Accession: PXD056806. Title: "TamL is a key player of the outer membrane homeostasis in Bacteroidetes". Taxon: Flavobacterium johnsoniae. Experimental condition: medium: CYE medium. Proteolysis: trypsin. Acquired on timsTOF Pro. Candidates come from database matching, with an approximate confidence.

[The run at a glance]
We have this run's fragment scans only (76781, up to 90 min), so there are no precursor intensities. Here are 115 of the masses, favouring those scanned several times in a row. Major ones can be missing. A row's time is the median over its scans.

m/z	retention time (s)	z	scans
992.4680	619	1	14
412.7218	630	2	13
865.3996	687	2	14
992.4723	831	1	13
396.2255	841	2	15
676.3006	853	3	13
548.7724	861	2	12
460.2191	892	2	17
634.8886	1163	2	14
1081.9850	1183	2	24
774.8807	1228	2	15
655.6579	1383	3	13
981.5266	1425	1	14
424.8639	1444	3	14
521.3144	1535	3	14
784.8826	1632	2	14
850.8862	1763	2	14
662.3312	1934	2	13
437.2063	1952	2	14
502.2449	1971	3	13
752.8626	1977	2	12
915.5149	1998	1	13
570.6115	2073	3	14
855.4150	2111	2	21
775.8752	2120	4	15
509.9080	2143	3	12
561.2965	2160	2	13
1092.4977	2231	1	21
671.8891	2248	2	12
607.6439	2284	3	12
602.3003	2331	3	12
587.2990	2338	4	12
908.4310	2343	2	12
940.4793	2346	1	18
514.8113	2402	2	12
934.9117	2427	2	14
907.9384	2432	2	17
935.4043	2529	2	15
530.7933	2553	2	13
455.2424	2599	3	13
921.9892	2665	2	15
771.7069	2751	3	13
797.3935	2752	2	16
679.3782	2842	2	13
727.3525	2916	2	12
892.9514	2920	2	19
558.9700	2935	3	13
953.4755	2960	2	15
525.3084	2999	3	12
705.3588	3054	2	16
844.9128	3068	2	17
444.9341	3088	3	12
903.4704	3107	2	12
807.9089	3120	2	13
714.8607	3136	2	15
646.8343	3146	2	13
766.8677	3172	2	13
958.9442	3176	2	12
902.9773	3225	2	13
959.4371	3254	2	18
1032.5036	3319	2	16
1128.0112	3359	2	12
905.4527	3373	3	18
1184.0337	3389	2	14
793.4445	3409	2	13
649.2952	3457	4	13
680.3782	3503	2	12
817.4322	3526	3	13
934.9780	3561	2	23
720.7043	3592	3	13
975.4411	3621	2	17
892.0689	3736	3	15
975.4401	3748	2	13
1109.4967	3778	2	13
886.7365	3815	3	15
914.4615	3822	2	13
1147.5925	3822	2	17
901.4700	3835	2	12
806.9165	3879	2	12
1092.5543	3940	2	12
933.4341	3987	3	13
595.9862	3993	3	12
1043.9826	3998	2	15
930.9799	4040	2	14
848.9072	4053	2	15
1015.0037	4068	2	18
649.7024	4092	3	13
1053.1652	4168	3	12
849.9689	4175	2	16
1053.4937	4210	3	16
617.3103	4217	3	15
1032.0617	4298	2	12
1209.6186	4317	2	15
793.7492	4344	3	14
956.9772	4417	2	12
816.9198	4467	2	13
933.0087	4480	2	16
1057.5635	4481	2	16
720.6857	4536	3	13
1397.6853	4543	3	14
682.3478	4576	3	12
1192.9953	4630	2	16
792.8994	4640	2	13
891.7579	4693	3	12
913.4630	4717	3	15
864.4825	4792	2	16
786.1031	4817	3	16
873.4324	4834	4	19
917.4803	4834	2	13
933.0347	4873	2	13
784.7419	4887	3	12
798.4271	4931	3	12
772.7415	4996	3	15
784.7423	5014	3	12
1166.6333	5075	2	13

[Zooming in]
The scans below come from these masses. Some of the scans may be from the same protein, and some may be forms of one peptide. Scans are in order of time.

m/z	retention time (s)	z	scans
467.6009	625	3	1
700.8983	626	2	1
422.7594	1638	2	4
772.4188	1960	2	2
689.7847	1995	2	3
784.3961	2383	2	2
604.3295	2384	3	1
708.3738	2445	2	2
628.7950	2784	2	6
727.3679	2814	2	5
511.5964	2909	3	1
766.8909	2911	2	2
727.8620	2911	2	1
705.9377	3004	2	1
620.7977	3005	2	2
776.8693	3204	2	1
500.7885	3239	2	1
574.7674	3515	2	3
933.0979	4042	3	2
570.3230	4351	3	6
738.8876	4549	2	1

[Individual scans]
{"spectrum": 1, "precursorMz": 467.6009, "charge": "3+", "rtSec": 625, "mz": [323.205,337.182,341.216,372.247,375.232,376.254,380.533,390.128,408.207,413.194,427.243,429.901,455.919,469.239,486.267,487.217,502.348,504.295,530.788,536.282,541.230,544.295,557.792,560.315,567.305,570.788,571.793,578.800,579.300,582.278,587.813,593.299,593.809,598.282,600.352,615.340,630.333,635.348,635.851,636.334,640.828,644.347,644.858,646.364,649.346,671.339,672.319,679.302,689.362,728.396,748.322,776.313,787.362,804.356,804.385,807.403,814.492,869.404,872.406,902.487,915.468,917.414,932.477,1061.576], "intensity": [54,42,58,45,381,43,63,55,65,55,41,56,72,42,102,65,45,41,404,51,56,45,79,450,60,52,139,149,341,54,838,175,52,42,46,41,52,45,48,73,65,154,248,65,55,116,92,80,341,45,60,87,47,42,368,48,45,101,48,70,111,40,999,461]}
Peptide candidates: {"LLNKKDEGQSIR": "99%"}
Protein: Peptidase, subfamily S1B unassigned peptidases (Fjoh_0019, A5FP10)
Labelled peaks:
323.21	b3-H2O
341.22	b3
375.23	y3
429.90	y11^3
486.27	y4-NH3
530.79	y9^2
560.32	y5
578.80	y10-H2O^2
579.30	y10-NH3^2
587.81	y10^2
635.35	y11-H2O^2
635.85	y11-NH3^2
644.35	y11^2
671.34	y6-H2O
672.32	y6-NH3
689.36	y6
787.36	y7-NH3
804.39	y7
915.47	y8-NH3
932.48	y8

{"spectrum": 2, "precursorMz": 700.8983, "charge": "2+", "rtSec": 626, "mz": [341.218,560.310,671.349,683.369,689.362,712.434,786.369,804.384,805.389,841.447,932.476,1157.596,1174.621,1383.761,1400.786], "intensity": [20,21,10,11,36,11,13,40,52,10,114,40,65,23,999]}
The same neutral mass as scan 1, at another charge and at about the same time. Recurring here: that scan's b3, y5, y6, y7 and y8.
Peptide candidates: {"LLNKKDEGQSIR": "99%"}
Protein: Peptidase, subfamily S1B unassigned peptidases (Fjoh_0019, A5FP10)
Labelled peaks:
341.22	b3
560.31	y5
671.35	y6-H2O
689.36	y6
712.43	b6
786.37	y7-H2O
804.38	y7
932.48	y8
1157.60	y10-NH3
1174.62	y10
1400.79	p

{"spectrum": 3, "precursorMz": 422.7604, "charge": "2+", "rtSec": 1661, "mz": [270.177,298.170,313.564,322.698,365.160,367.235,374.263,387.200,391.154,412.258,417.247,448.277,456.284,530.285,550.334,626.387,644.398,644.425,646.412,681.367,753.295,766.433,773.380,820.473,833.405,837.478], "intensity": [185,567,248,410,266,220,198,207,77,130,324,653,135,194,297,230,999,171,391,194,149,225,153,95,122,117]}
Peptide candidates: {"TVPVTLSK": "90%"}
Protein: Peptidase, subfamily S1B unassigned peptidases (Fjoh_0019, A5FP10)
Labelled peaks:
270.18	a3
298.17	b3
322.70	y6^2
448.28	y4
626.39	y6-H2O
644.40	y6

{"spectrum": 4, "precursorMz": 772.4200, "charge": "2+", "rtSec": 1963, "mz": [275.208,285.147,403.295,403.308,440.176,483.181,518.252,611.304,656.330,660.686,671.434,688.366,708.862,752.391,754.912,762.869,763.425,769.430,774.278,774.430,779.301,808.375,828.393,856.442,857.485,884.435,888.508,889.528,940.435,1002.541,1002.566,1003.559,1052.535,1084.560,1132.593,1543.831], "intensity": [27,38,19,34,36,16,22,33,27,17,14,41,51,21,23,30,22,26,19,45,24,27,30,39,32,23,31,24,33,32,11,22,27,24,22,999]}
Peptide candidates: {"GIELENIDAADKKK": "90%"}
Protein: Peptidase, subfamily S1B unassigned peptidases (Fjoh_0019, A5FP10)
Labelled peaks:
275.21	y2
403.31	y3
656.33	b6
752.39	b7-NH3
763.43	p-H2O^2
856.44	a8
884.44	b8
888.51	y8
1002.57	y9
1543.83	p

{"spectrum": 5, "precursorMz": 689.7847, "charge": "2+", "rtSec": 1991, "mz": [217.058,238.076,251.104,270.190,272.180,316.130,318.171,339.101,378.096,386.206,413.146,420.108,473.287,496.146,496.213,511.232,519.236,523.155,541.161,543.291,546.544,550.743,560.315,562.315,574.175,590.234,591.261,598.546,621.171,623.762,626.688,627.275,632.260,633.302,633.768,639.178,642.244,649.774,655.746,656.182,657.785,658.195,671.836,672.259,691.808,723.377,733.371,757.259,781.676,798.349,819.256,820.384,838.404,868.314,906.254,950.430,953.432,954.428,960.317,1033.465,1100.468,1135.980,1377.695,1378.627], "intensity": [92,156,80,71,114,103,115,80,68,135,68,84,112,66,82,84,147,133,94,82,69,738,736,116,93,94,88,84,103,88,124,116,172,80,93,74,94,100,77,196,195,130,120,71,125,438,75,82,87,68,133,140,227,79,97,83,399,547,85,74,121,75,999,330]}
Peptide candidates: {"DYM[+15.9949]DDYSANLR": "99%"}
Protein: RND efflux system, outer membrane lipoprotein, NodT family (Fjoh_3226, A5FEY6)
Labelled peaks:
251.10	a2
270.19	y2-H2O
378.10	internal M[+15.9949]DD
386.21	internal SANL
473.29	y4
523.16	b4-H2O
541.16	b4
543.29	y5-NH3
550.74	y9^2
560.32	y5
623.76	y10-NH3^2
632.26	y10^2
656.18	b5
657.79	p-CH4SO^2
723.38	y6
819.26	b6
820.38	y7-H2O
838.40	y7
953.43	y8
1100.47	y9

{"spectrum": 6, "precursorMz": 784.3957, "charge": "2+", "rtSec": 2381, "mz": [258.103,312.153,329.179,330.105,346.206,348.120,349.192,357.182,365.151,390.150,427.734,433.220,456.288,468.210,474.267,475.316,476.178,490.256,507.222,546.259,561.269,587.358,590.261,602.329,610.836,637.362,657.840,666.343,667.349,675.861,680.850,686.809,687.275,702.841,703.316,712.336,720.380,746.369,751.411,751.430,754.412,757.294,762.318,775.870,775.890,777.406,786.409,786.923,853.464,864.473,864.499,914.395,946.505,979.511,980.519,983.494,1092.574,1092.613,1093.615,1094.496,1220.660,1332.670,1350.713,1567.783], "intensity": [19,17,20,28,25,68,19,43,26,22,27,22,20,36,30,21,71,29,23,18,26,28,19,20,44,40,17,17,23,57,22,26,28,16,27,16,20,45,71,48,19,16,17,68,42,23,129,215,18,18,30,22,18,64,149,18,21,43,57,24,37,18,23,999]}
Peptide candidates: {"SMEQLDLNYKQAK": "99%"}
Protein: RND efflux system, outer membrane lipoprotein, NodT family (Fjoh_3226, A5FEY6)
Labelled peaks:
329.18	y3-NH3
346.21	y3
348.12	b3
456.29	y4-H2O
476.18	b4
490.26	y8^2
602.33	y10-NH3^2
610.84	y10^2
637.36	y5
666.34	y11-H2O^2
687.28	b6-NH3
751.41	y6
775.87	p-NH3^2
864.50	y7
914.40	b8-NH3
979.51	y8
1092.61	y9
1093.62	y9 13C
1094.50	b9
1220.66	y10
1332.67	y11-NH3

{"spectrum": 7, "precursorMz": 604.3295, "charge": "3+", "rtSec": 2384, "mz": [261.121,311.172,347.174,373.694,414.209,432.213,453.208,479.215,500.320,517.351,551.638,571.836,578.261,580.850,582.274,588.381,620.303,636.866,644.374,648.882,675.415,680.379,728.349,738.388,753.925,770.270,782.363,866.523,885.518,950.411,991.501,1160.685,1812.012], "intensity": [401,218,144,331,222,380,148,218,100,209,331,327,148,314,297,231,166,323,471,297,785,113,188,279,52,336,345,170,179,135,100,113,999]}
Peptide candidates: {"AAYFAQKENLSALKTR": "90%"}
Protein: RND efflux system, outer membrane lipoprotein, NodT family (Fjoh_3226, A5FEY6)
Labelled peaks:
347.17	internal FAQ
453.21	b4
500.32	y4-NH3
517.35	y4
571.84	y10-NH3^2
588.38	y5
644.37	y11^2
675.42	y6
885.52	y8-NH3

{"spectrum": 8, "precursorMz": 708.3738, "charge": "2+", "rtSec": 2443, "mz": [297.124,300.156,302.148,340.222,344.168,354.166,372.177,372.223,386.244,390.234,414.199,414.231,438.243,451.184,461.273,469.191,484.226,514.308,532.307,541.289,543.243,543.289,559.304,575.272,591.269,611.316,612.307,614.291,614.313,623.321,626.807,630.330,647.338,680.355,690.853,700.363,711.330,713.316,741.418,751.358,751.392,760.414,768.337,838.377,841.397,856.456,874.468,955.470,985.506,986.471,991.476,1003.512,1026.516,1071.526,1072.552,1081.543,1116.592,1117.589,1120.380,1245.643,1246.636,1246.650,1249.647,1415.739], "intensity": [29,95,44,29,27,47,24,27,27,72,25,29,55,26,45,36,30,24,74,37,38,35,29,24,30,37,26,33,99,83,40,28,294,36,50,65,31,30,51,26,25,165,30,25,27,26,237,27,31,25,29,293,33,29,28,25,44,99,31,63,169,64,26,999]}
Peptide candidates: {"GIELENIDAADKK": "99%"}
Protein: Peptidase, subfamily S1B unassigned peptidases (Fjoh_0019, A5FP10)
Labelled peaks:
300.16	b3
354.17	internal ELE-H2O
372.18	internal ELE
372.22	y3-H2O
390.23	y3
414.20	internal NIDA
461.27	y4
514.31	y5-H2O
532.31	y5
614.31	y11-H2O^2
623.32	y11^2
626.81	b12-NH3^2
647.34	y6
751.39	b7-H2O
760.41	y7
856.46	y8-H2O
874.47	y8
955.47	b9
985.51	y9-H2O
986.47	y9-NH3
1003.51	y9
1026.52	b10
1116.59	y10
1245.64	y11
1246.65	y11 13C
1415.74	p

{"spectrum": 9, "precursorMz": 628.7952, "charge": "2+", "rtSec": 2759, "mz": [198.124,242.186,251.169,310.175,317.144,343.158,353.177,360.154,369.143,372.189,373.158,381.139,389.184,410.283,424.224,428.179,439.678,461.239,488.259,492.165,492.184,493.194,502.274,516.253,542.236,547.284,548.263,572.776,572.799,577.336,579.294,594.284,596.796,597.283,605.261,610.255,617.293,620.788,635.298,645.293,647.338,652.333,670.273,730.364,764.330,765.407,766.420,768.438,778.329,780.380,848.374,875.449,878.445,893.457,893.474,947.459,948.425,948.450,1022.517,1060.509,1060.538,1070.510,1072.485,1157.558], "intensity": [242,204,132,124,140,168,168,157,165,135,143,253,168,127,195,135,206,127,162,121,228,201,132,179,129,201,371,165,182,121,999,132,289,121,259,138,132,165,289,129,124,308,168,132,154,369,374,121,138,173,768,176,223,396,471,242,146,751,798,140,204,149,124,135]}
Peptide candidates: {"SM[+15.9949]EQLDLNYK": "99%"}
Protein: RND efflux system, outer membrane lipoprotein, NodT family (Fjoh_3226, A5FEY6)
Labelled peaks:
310.18	y2
424.22	y3
428.18	b4-CH4SO
492.18	b4
596.80	p-CH4SO^2
605.26	b5
635.30	y5-NH3
652.33	y5
765.41	y6
875.45	y7-H2O
893.47	y7
1022.52	y8

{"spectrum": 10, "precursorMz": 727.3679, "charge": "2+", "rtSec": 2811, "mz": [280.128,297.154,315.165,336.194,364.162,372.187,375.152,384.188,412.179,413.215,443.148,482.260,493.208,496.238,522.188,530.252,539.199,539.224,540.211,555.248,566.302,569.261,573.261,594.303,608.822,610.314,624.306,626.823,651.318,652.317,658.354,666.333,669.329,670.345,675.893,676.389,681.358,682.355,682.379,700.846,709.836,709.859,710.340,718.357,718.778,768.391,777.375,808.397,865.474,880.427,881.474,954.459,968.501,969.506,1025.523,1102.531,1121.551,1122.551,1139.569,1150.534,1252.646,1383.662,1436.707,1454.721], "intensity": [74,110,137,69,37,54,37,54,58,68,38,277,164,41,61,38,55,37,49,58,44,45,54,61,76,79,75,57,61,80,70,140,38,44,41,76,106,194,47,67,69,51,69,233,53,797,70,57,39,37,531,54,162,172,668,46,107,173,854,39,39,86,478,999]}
Peptide candidates: {"NSLNGSLSAQFTSK": "99%"}
Protein: RND efflux system, outer membrane lipoprotein, NodT family (Fjoh_3226, A5FEY6)
Labelled peaks:
297.15	b3-H2O
315.17	b3
372.19	internal SLNG
412.18	b4-NH3
482.26	y4
555.25	b6-H2O
573.26	b6
610.31	y5
626.82	y12^2
669.33	b7-NH3
670.35	y13^2
681.36	y6
718.36	p-H2O^2
768.39	y7
881.47	y8
954.46	b10-H2O
968.50	y9
969.51	y9 13C
1025.52	y10
1102.53	b11-NH3
1121.55	y11-H2O
1122.55	y11-NH3
1139.57	y11
1252.65	y12

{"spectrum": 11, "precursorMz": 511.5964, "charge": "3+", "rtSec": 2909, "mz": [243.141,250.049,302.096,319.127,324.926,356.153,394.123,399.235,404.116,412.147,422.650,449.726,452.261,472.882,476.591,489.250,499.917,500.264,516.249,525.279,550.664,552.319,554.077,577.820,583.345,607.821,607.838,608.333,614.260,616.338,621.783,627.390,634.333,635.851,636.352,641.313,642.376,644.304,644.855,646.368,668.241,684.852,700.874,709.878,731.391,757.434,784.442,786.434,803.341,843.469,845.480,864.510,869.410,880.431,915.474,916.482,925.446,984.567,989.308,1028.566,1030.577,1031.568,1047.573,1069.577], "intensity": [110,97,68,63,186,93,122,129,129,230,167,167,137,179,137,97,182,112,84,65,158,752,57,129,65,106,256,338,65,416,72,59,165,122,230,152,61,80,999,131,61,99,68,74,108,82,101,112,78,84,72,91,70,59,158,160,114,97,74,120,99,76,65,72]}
Peptide candidates: {"DEGQSIRIEMINK": "90%"}
Protein: Peptidase, subfamily S1B unassigned peptidases (Fjoh_0019, A5FP10)
Labelled peaks:
302.10	b3
399.24	internal RIE
412.15	b4-H2O
452.26	y7^2
552.32	y9^2
607.84	y10-NH3^2
616.34	y10^2
634.33	y5
635.85	y11-H2O^2
636.35	y11-NH3^2
644.86	y11^2
700.87	y12-NH3^2

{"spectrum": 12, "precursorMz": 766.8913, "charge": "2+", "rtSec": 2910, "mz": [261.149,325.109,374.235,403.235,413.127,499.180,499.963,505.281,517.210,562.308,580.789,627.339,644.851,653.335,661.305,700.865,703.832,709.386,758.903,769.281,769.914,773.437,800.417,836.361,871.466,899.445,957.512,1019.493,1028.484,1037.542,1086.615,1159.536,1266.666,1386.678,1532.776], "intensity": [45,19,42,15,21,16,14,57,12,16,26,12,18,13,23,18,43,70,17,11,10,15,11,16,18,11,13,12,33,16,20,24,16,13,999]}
Peptide candidates: {"DEGQSIRIEMINK": "99%"}
Protein: Peptidase, subfamily S1B unassigned peptidases (Fjoh_0019, A5FP10)
Labelled peaks:
261.15	y2
374.24	y3
413.13	b4-NH3
499.18	b5-H2O
505.28	y4
644.85	y11^2
700.87	y12-NH3^2
709.39	y12^2
899.45	b8
1028.48	b9
1086.62	y9-NH3
1159.54	b10
1386.68	b12

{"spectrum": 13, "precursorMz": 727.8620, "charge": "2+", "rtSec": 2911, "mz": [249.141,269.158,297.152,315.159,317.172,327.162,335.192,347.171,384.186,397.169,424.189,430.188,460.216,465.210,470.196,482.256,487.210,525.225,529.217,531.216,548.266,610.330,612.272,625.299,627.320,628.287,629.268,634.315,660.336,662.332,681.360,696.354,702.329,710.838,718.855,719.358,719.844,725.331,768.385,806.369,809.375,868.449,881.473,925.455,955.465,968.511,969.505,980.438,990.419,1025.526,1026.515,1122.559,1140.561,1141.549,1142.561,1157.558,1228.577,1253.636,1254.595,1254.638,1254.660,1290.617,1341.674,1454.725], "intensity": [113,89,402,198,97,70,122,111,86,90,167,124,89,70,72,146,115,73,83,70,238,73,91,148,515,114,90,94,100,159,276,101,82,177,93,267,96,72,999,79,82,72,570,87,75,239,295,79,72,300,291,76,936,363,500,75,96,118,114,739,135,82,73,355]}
Relative to scan 10, the neutral mass is about 0.99 Da heavier. Recurring here: scan 10's y4, y6, y7, y8, y9 and y10. Shifted by that mass, divided by the ion's charge: scan 10's y11 to 1140.56, y12 to 1253.64, y12^2 to 627.32.
Peptide candidates: {"NSLN[+0.9840]GSLSAQFTSK": "99%"}
Protein: RND efflux system, outer membrane lipoprotein, NodT family (Fjoh_3226, A5FEY6)
Labelled peaks:
297.15	b3-H2O
335.19	y3
347.17	internal AQF
430.19	b4
470.20	b5-NH3
482.26	y4
487.21	b5
610.33	y5
627.32	y12^2
662.33	y13-NH3^2
681.36	y6
718.86	p-H2O^2
719.36	p-NH3^2
768.39	y7
881.47	y8
955.47	b10-H2O
968.51	y9
1025.53	y10
1122.56	y11-H2O
1140.56	y11
1253.64	y12
1290.62	b13-H2O

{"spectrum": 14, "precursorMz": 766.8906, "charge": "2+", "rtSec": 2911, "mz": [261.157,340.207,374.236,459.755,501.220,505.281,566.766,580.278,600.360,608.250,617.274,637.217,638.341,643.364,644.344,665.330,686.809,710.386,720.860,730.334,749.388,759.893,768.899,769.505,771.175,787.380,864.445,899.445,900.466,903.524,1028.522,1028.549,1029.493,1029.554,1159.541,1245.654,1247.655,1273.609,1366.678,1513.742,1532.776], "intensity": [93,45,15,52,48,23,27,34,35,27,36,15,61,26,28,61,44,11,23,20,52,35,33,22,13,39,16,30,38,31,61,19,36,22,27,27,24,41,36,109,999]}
Same precursor as scan 12 and at about the same time. Shared peaks include scan 12's b8, b10, y2, y3 and y4.
Peptide candidates: {"DEGQSIRIEMINK": "90%"}
Protein: Peptidase, subfamily S1B unassigned peptidases (Fjoh_0019, A5FP10)
Labelled peaks:
261.16	y2
374.24	y3
505.28	y4
580.28	b10^2
899.45	b8
903.52	y7
1159.54	b10
1532.78	p

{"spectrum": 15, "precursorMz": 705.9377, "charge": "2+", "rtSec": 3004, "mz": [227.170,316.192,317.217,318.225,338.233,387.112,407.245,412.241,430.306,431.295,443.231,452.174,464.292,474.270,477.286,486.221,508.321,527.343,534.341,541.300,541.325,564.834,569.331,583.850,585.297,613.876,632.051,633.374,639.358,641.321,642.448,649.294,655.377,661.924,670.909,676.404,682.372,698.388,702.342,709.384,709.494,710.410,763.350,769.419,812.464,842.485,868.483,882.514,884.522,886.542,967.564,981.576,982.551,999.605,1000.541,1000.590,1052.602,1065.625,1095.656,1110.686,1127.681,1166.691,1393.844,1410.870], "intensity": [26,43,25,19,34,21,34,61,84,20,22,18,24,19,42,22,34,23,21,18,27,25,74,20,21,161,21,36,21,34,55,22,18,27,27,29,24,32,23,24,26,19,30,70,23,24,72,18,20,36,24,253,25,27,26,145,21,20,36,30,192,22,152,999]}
Peptide candidates: {"ALVKNNEVLIAVK": "99%"}
Protein: RND efflux system, outer membrane lipoprotein, NodT family (Fjoh_3226, A5FEY6)
Labelled peaks:
317.22	y3
430.31	y4
508.32	b5-H2O
613.88	y11^2
642.45	y6
769.42	b7
868.48	b8
981.58	b9
982.55	y9-NH3
1127.68	y10
1410.87	p

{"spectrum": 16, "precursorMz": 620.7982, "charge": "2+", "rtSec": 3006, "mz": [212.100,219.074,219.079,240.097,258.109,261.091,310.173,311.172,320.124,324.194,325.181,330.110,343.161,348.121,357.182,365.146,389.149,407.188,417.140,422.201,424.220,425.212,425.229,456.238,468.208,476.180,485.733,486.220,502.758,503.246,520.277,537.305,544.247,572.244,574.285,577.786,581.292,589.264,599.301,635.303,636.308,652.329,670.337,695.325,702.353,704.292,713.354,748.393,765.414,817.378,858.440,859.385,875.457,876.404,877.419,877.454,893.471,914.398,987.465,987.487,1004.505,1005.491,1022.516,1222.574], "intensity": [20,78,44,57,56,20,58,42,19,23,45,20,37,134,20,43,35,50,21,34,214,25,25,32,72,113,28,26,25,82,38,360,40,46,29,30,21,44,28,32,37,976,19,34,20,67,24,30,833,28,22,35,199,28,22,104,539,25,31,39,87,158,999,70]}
Against scan 9, this peptide measures about 15.99 Da lighter. Shared peaks include scan 9's y2, y3, y5, y6, y7 and y8. Moved by the same mass: that scan's b4 to 476.18, b5 to 589.26.
Peptide candidates: {"SMEQLDLNYK": "99%"}
Protein: RND efflux system, outer membrane lipoprotein, NodT family (Fjoh_3226, A5FEY6)
Labelled peaks:
219.08	b2
240.10	internal EQ-H2O
258.11	internal EQ
261.09	internal ME
310.17	y2
320.12	a3
330.11	b3-H2O
343.16	internal DLN
348.12	b3
389.15	internal MEQ
407.19	y3-NH3
424.22	y3
476.18	b4
486.22	internal EQLD
502.76	y8-H2O^2
503.25	y8-NH3^2
520.28	y4-NH3
537.31	y4
572.24	b5-NH3
589.26	b5
635.30	y5-NH3
652.33	y5
704.29	b6
748.39	y6-NH3
765.41	y6
817.38	b7
875.46	y7-H2O
893.47	y7
914.40	b8-NH3
1004.51	y8-H2O
1005.49	y8-NH3
1022.52	y8

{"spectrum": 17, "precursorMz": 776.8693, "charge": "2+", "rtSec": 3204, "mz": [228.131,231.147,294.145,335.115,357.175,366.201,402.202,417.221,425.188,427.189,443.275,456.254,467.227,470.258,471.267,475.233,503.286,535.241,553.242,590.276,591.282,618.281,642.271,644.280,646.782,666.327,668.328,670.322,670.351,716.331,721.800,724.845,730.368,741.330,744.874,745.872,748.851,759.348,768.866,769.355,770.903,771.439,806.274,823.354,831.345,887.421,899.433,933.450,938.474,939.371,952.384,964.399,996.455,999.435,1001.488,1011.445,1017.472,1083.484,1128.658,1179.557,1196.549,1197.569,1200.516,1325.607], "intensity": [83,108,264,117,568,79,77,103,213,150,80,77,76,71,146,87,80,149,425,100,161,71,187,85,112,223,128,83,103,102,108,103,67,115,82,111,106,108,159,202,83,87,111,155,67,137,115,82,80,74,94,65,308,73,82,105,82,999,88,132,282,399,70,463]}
Peptide candidates: {"NIELSDNTLQMM[+15.9949]K": "90%", "NIELSDNTLQM[+15.9949]MK": "5%"}
The doubt is over which residue is modified.
Protein: RND efflux system, outer membrane lipoprotein, NodT family (Fjoh_3226, A5FEY6)
Labelled peaks for the first candidate:
228.13	b2
294.15	y2
357.18	b3
425.19	y3
470.26	b4
553.24	y4
590.28	y10-NH3^2
666.33	y5
887.42	b8
996.46	y8
1083.48	y9
1179.56	y10-NH3
1196.55	y10
1325.61	y11

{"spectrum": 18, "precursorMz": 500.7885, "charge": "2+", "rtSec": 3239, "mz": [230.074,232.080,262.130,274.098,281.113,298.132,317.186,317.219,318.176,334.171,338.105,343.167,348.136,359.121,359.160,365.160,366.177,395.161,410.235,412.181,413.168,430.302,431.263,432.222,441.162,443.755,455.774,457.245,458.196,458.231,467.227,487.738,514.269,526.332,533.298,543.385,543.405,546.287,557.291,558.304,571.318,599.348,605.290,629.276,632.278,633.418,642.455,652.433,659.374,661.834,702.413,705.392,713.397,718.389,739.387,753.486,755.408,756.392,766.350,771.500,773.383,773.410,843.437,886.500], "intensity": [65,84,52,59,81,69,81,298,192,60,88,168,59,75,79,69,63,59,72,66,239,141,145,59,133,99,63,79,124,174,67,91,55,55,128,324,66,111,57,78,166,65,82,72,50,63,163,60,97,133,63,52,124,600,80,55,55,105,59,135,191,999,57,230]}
Compared with scan 15, the neutral mass is about 410.30 Da lighter. The peaks in common include scan 15's y3, y4 and y6. Moved by the same mass: scan 15's b7 to 359.12 (b3 here), b8 to 458.20 (b4 here).
Peptide candidates: {"NN[+0.9840]EVLIAVK": "70%", "N[+0.9840]NEVLIAVK": "30%"}
The doubt is over which residue is modified.
Protein: RND efflux system, outer membrane lipoprotein, NodT family (Fjoh_3226, A5FEY6)
Labelled peaks for the first candidate:
230.07	b2
317.22	y3
359.12	b3
430.30	y4
441.16	b4-NH3
458.20	b4
543.39	y5
642.46	y6
753.49	y7-H2O
771.50	y7

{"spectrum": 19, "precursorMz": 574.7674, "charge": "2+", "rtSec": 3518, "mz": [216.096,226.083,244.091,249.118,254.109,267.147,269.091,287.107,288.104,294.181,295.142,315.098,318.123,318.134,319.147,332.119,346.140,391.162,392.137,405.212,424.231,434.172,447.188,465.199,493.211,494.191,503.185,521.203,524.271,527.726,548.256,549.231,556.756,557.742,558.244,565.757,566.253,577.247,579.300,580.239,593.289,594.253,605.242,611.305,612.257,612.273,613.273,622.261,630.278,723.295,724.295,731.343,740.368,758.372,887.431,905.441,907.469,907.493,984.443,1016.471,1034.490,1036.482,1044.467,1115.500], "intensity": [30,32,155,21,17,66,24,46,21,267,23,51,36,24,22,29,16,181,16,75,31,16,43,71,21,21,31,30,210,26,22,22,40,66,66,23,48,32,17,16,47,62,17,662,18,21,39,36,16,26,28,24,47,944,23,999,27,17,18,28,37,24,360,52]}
Peptide candidates: {"NEFFSTEFK": "99%"}
Protein: Peptidase, subfamily S1B unassigned peptidases (Fjoh_0019, A5FP10)
Labelled peaks:
216.10	a2
226.08	b2-H2O
244.09	b2
267.15	internal FF-CO
294.18	y2
295.14	internal FF
391.16	b3
405.21	y3-H2O
465.20	internal FSTE
521.20	b4-NH3
524.27	y4
565.76	p-H2O^2
566.25	p-NH3^2
593.29	y5-H2O
611.31	y5
740.37	y6-H2O
758.37	y6
887.43	y7-H2O
905.44	y7
1016.47	y8-H2O
1034.49	y8

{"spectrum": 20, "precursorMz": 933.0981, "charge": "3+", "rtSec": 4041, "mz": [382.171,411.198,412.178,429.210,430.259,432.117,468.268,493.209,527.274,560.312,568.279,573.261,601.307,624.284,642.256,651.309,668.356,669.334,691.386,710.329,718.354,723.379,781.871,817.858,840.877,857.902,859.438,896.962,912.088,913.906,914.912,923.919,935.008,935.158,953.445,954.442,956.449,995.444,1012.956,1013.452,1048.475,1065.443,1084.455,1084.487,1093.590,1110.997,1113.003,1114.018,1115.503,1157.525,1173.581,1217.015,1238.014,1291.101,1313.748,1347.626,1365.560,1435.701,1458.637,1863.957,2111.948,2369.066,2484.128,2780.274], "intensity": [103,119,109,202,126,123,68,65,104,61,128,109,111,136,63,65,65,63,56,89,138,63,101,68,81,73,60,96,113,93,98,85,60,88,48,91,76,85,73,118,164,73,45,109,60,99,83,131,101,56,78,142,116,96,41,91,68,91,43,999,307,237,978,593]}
Compared with scan 10, the neutral mass is about 1343.55 Da heavier. The peaks in common include scan 10's b6. Shifted by that mass: that scan's y7 to 2111.95 (y18 here), y10 to 2369.07 (y21 here).
Peptide candidates: {"NSLNGSLSAQFTSKDYMDDYSANLR": "90%"}
Protein: RND efflux system, outer membrane lipoprotein, NodT family (Fjoh_3226, A5FEY6)
Labelled peaks:
411.20	b4-H2O
412.18	b4-NH3
429.21	b4
560.31	y5
573.26	b6
718.35	b14^2
723.38	y6
913.91	b17-H2O^2
953.45	y8
1012.96	y17^2
1013.45	y17^2 13C
1084.49	y9
1113.00	y19^2
1435.70	b14
2111.95	y18
2369.07	y21

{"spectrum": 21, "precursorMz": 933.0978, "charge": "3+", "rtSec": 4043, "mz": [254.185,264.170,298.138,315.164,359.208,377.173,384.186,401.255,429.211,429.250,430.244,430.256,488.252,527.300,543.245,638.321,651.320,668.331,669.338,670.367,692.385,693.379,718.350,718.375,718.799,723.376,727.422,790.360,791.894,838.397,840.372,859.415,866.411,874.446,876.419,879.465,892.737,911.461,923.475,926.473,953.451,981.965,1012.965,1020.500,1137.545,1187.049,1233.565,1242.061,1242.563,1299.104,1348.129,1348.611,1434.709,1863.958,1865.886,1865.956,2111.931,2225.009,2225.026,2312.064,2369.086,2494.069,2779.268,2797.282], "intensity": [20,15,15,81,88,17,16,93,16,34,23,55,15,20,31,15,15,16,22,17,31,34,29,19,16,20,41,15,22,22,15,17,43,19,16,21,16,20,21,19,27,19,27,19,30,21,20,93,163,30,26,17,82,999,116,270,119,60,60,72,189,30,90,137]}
Same precursor as scan 20 and at about the same time. Recurring here: that scan's b4, b14^2, y6, y8, y17^2, y18 and y21.
Peptide candidates: {"NSLNGSLSAQFTSKDYMDDYSANLR": "90%"}
Protein: RND efflux system, outer membrane lipoprotein, NodT family (Fjoh_3226, A5FEY6)
Labelled peaks:
298.14	b3-NH3
315.16	b3
429.21	b4
668.33	b7-H2O
718.35	b14^2
723.38	y6
838.40	y7
953.45	y8
1012.97	y17^2
1233.57	y22-NH3^2
1242.06	y22^2
1242.56	y22^2 13C
2111.93	y18
2225.03	y19
2312.06	y20
2369.09	y21
2797.28	p

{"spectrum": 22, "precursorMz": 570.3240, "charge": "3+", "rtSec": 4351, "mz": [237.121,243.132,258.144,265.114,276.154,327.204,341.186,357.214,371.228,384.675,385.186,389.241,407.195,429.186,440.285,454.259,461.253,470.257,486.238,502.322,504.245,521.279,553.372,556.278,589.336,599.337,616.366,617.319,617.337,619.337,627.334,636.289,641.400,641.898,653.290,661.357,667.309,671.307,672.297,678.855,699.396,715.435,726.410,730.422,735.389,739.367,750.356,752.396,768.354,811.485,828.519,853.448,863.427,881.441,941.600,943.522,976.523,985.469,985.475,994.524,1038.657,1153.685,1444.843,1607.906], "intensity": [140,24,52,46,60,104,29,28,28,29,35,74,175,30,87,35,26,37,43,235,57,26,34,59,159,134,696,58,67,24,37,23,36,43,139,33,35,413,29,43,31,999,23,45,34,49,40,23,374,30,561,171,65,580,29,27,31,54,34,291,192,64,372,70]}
Peptide candidates: {"TYYKDPLLVNLIEK": "99%"}
Protein: RND efflux system, outer membrane lipoprotein, NodT family (Fjoh_3226, A5FEY6)
Labelled peaks:
237.12	a2
243.13	internal IE
258.14	y2-H2O
276.15	y2
327.20	internal LVN
371.23	y3-H2O
389.24	y3
407.20	internal YKD
440.29	internal LLVN
502.32	y4
504.25	internal YKDP
556.28	b4
599.34	y5-NH3
616.37	y5
641.40	y11^2
641.90	y11^2 13C
653.29	b5-H2O
671.31	b5
715.44	y6
750.36	b6-H2O
768.35	b6
811.49	y7-NH3
828.52	y7
853.45	a7
863.43	b7-H2O
881.44	b7
941.60	y8
976.52	b8-H2O
994.52	b8
1038.66	y9
1153.69	y10
1444.84	y12
1607.91	y13

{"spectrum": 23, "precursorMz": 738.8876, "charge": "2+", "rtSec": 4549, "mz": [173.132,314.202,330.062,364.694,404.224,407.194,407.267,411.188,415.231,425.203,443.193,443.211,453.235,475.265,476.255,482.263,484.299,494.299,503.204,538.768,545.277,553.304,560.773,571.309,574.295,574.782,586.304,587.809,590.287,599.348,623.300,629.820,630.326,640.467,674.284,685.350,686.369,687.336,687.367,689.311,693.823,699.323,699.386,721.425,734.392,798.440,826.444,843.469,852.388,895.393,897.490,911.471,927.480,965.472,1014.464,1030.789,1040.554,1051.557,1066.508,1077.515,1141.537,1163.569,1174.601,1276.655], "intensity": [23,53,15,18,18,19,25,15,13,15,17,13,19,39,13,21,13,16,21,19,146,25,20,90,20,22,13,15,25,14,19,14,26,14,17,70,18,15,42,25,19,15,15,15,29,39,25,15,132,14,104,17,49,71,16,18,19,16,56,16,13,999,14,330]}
Peptide candidates: {"SLLPTLDFDAAASR": "99%"}
Protein: RND efflux system, outer membrane lipoprotein, NodT family (Fjoh_3226, A5FEY6)
Labelled peaks:
173.13	a2
314.20	b3
404.22	y4
475.27	y5
494.30	b5-H2O
590.29	y6
629.82	y12-H2O^2
630.33	y12-NH3^2
686.37	y13-H2O^2
689.31	internal PTLDFD
852.39	y8
965.47	y9
1066.51	y10
1163.57	y11
1276.66	y12

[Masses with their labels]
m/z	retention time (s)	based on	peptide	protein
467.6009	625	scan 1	LLNKKDEGQSIR	Peptidase, subfamily S1B unassigned peptidases (A5FP10)
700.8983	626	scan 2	LLNKKDEGQSIR	Peptidase, subfamily S1B unassigned peptidases (A5FP10)
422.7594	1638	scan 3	TVPVTLSK	Peptidase, subfamily S1B unassigned peptidases (A5FP10)
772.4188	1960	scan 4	GIELENIDAADKKK	Peptidase, subfamily S1B unassigned peptidases (A5FP10)
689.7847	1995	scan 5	DYM[+15.9949]DDYSANLR	RND efflux system, outer membrane lipoprotein, NodT family (A5FEY6)
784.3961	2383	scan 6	SMEQLDLNYKQAK	RND efflux system, outer membrane lipoprotein, NodT family (A5FEY6)
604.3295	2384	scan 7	AAYFAQKENLSALKTR	RND efflux system, outer membrane lipoprotein, NodT family (A5FEY6)
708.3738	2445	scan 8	GIELENIDAADKK	Peptidase, subfamily S1B unassigned peptidases (A5FP10)
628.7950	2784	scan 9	SM[+15.9949]EQLDLNYK	RND efflux system, outer membrane lipoprotein, NodT family (A5FEY6)
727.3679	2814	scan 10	NSLNGSLSAQFTSK	RND efflux system, outer membrane lipoprotein, NodT family (A5FEY6)
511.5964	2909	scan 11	DEGQSIRIEMINK	Peptidase, subfamily S1B unassigned peptidases (A5FP10)
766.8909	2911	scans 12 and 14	DEGQSIRIEMINK	Peptidase, subfamily S1B unassigned peptidases (A5FP10)
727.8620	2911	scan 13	NSLN[+0.9840]GSLSAQFTSK	RND efflux system, outer membrane lipoprotein, NodT family (A5FEY6)
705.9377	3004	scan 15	ALVKNNEVLIAVK	RND efflux system, outer membrane lipoprotein, NodT family (A5FEY6)
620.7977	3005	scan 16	SMEQLDLNYK	RND efflux system, outer membrane lipoprotein, NodT family (A5FEY6)
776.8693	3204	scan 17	NIELSDNTLQMM[+15.9949]K (site uncertain)	RND efflux system, outer membrane lipoprotein, NodT family (A5FEY6)
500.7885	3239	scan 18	NN[+0.9840]EVLIAVK (site uncertain)	RND efflux system, outer membrane lipoprotein, NodT family (A5FEY6)
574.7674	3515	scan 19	NEFFSTEFK	Peptidase, subfamily S1B unassigned peptidases (A5FP10)
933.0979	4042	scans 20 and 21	NSLNGSLSAQFTSKDYMDDYSANLR	RND efflux system, outer membrane lipoprotein, NodT family (A5FEY6)
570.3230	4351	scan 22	TYYKDPLLVNLIEK	RND efflux system, outer membrane lipoprotein, NodT family (A5FEY6)
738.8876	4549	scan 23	SLLPTLDFDAAASR	RND efflux system, outer membrane lipoprotein, NodT family (A5FEY6)

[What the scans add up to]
- Scans 1, 2, 3, 4, 8, 11, 12, 14 and 19: 6 peptides of Peptidase, subfamily S1B unassigned peptidases (Fjoh_0019, A5FP10). These scans cover residues 364-394 and 440-457 of its 466 residues.
- Scans 5, 6, 7, 9, 10, 13, 15, 16, 17, 18, 20, 21, 22 and 23: 11 peptides of RND efflux system, outer membrane lipoprotein, NodT family (Fjoh_3226, A5FEY6). These scans cover residues 54-93, 95-108, 114-138, 158-173 and 198-210 of its 469 residues.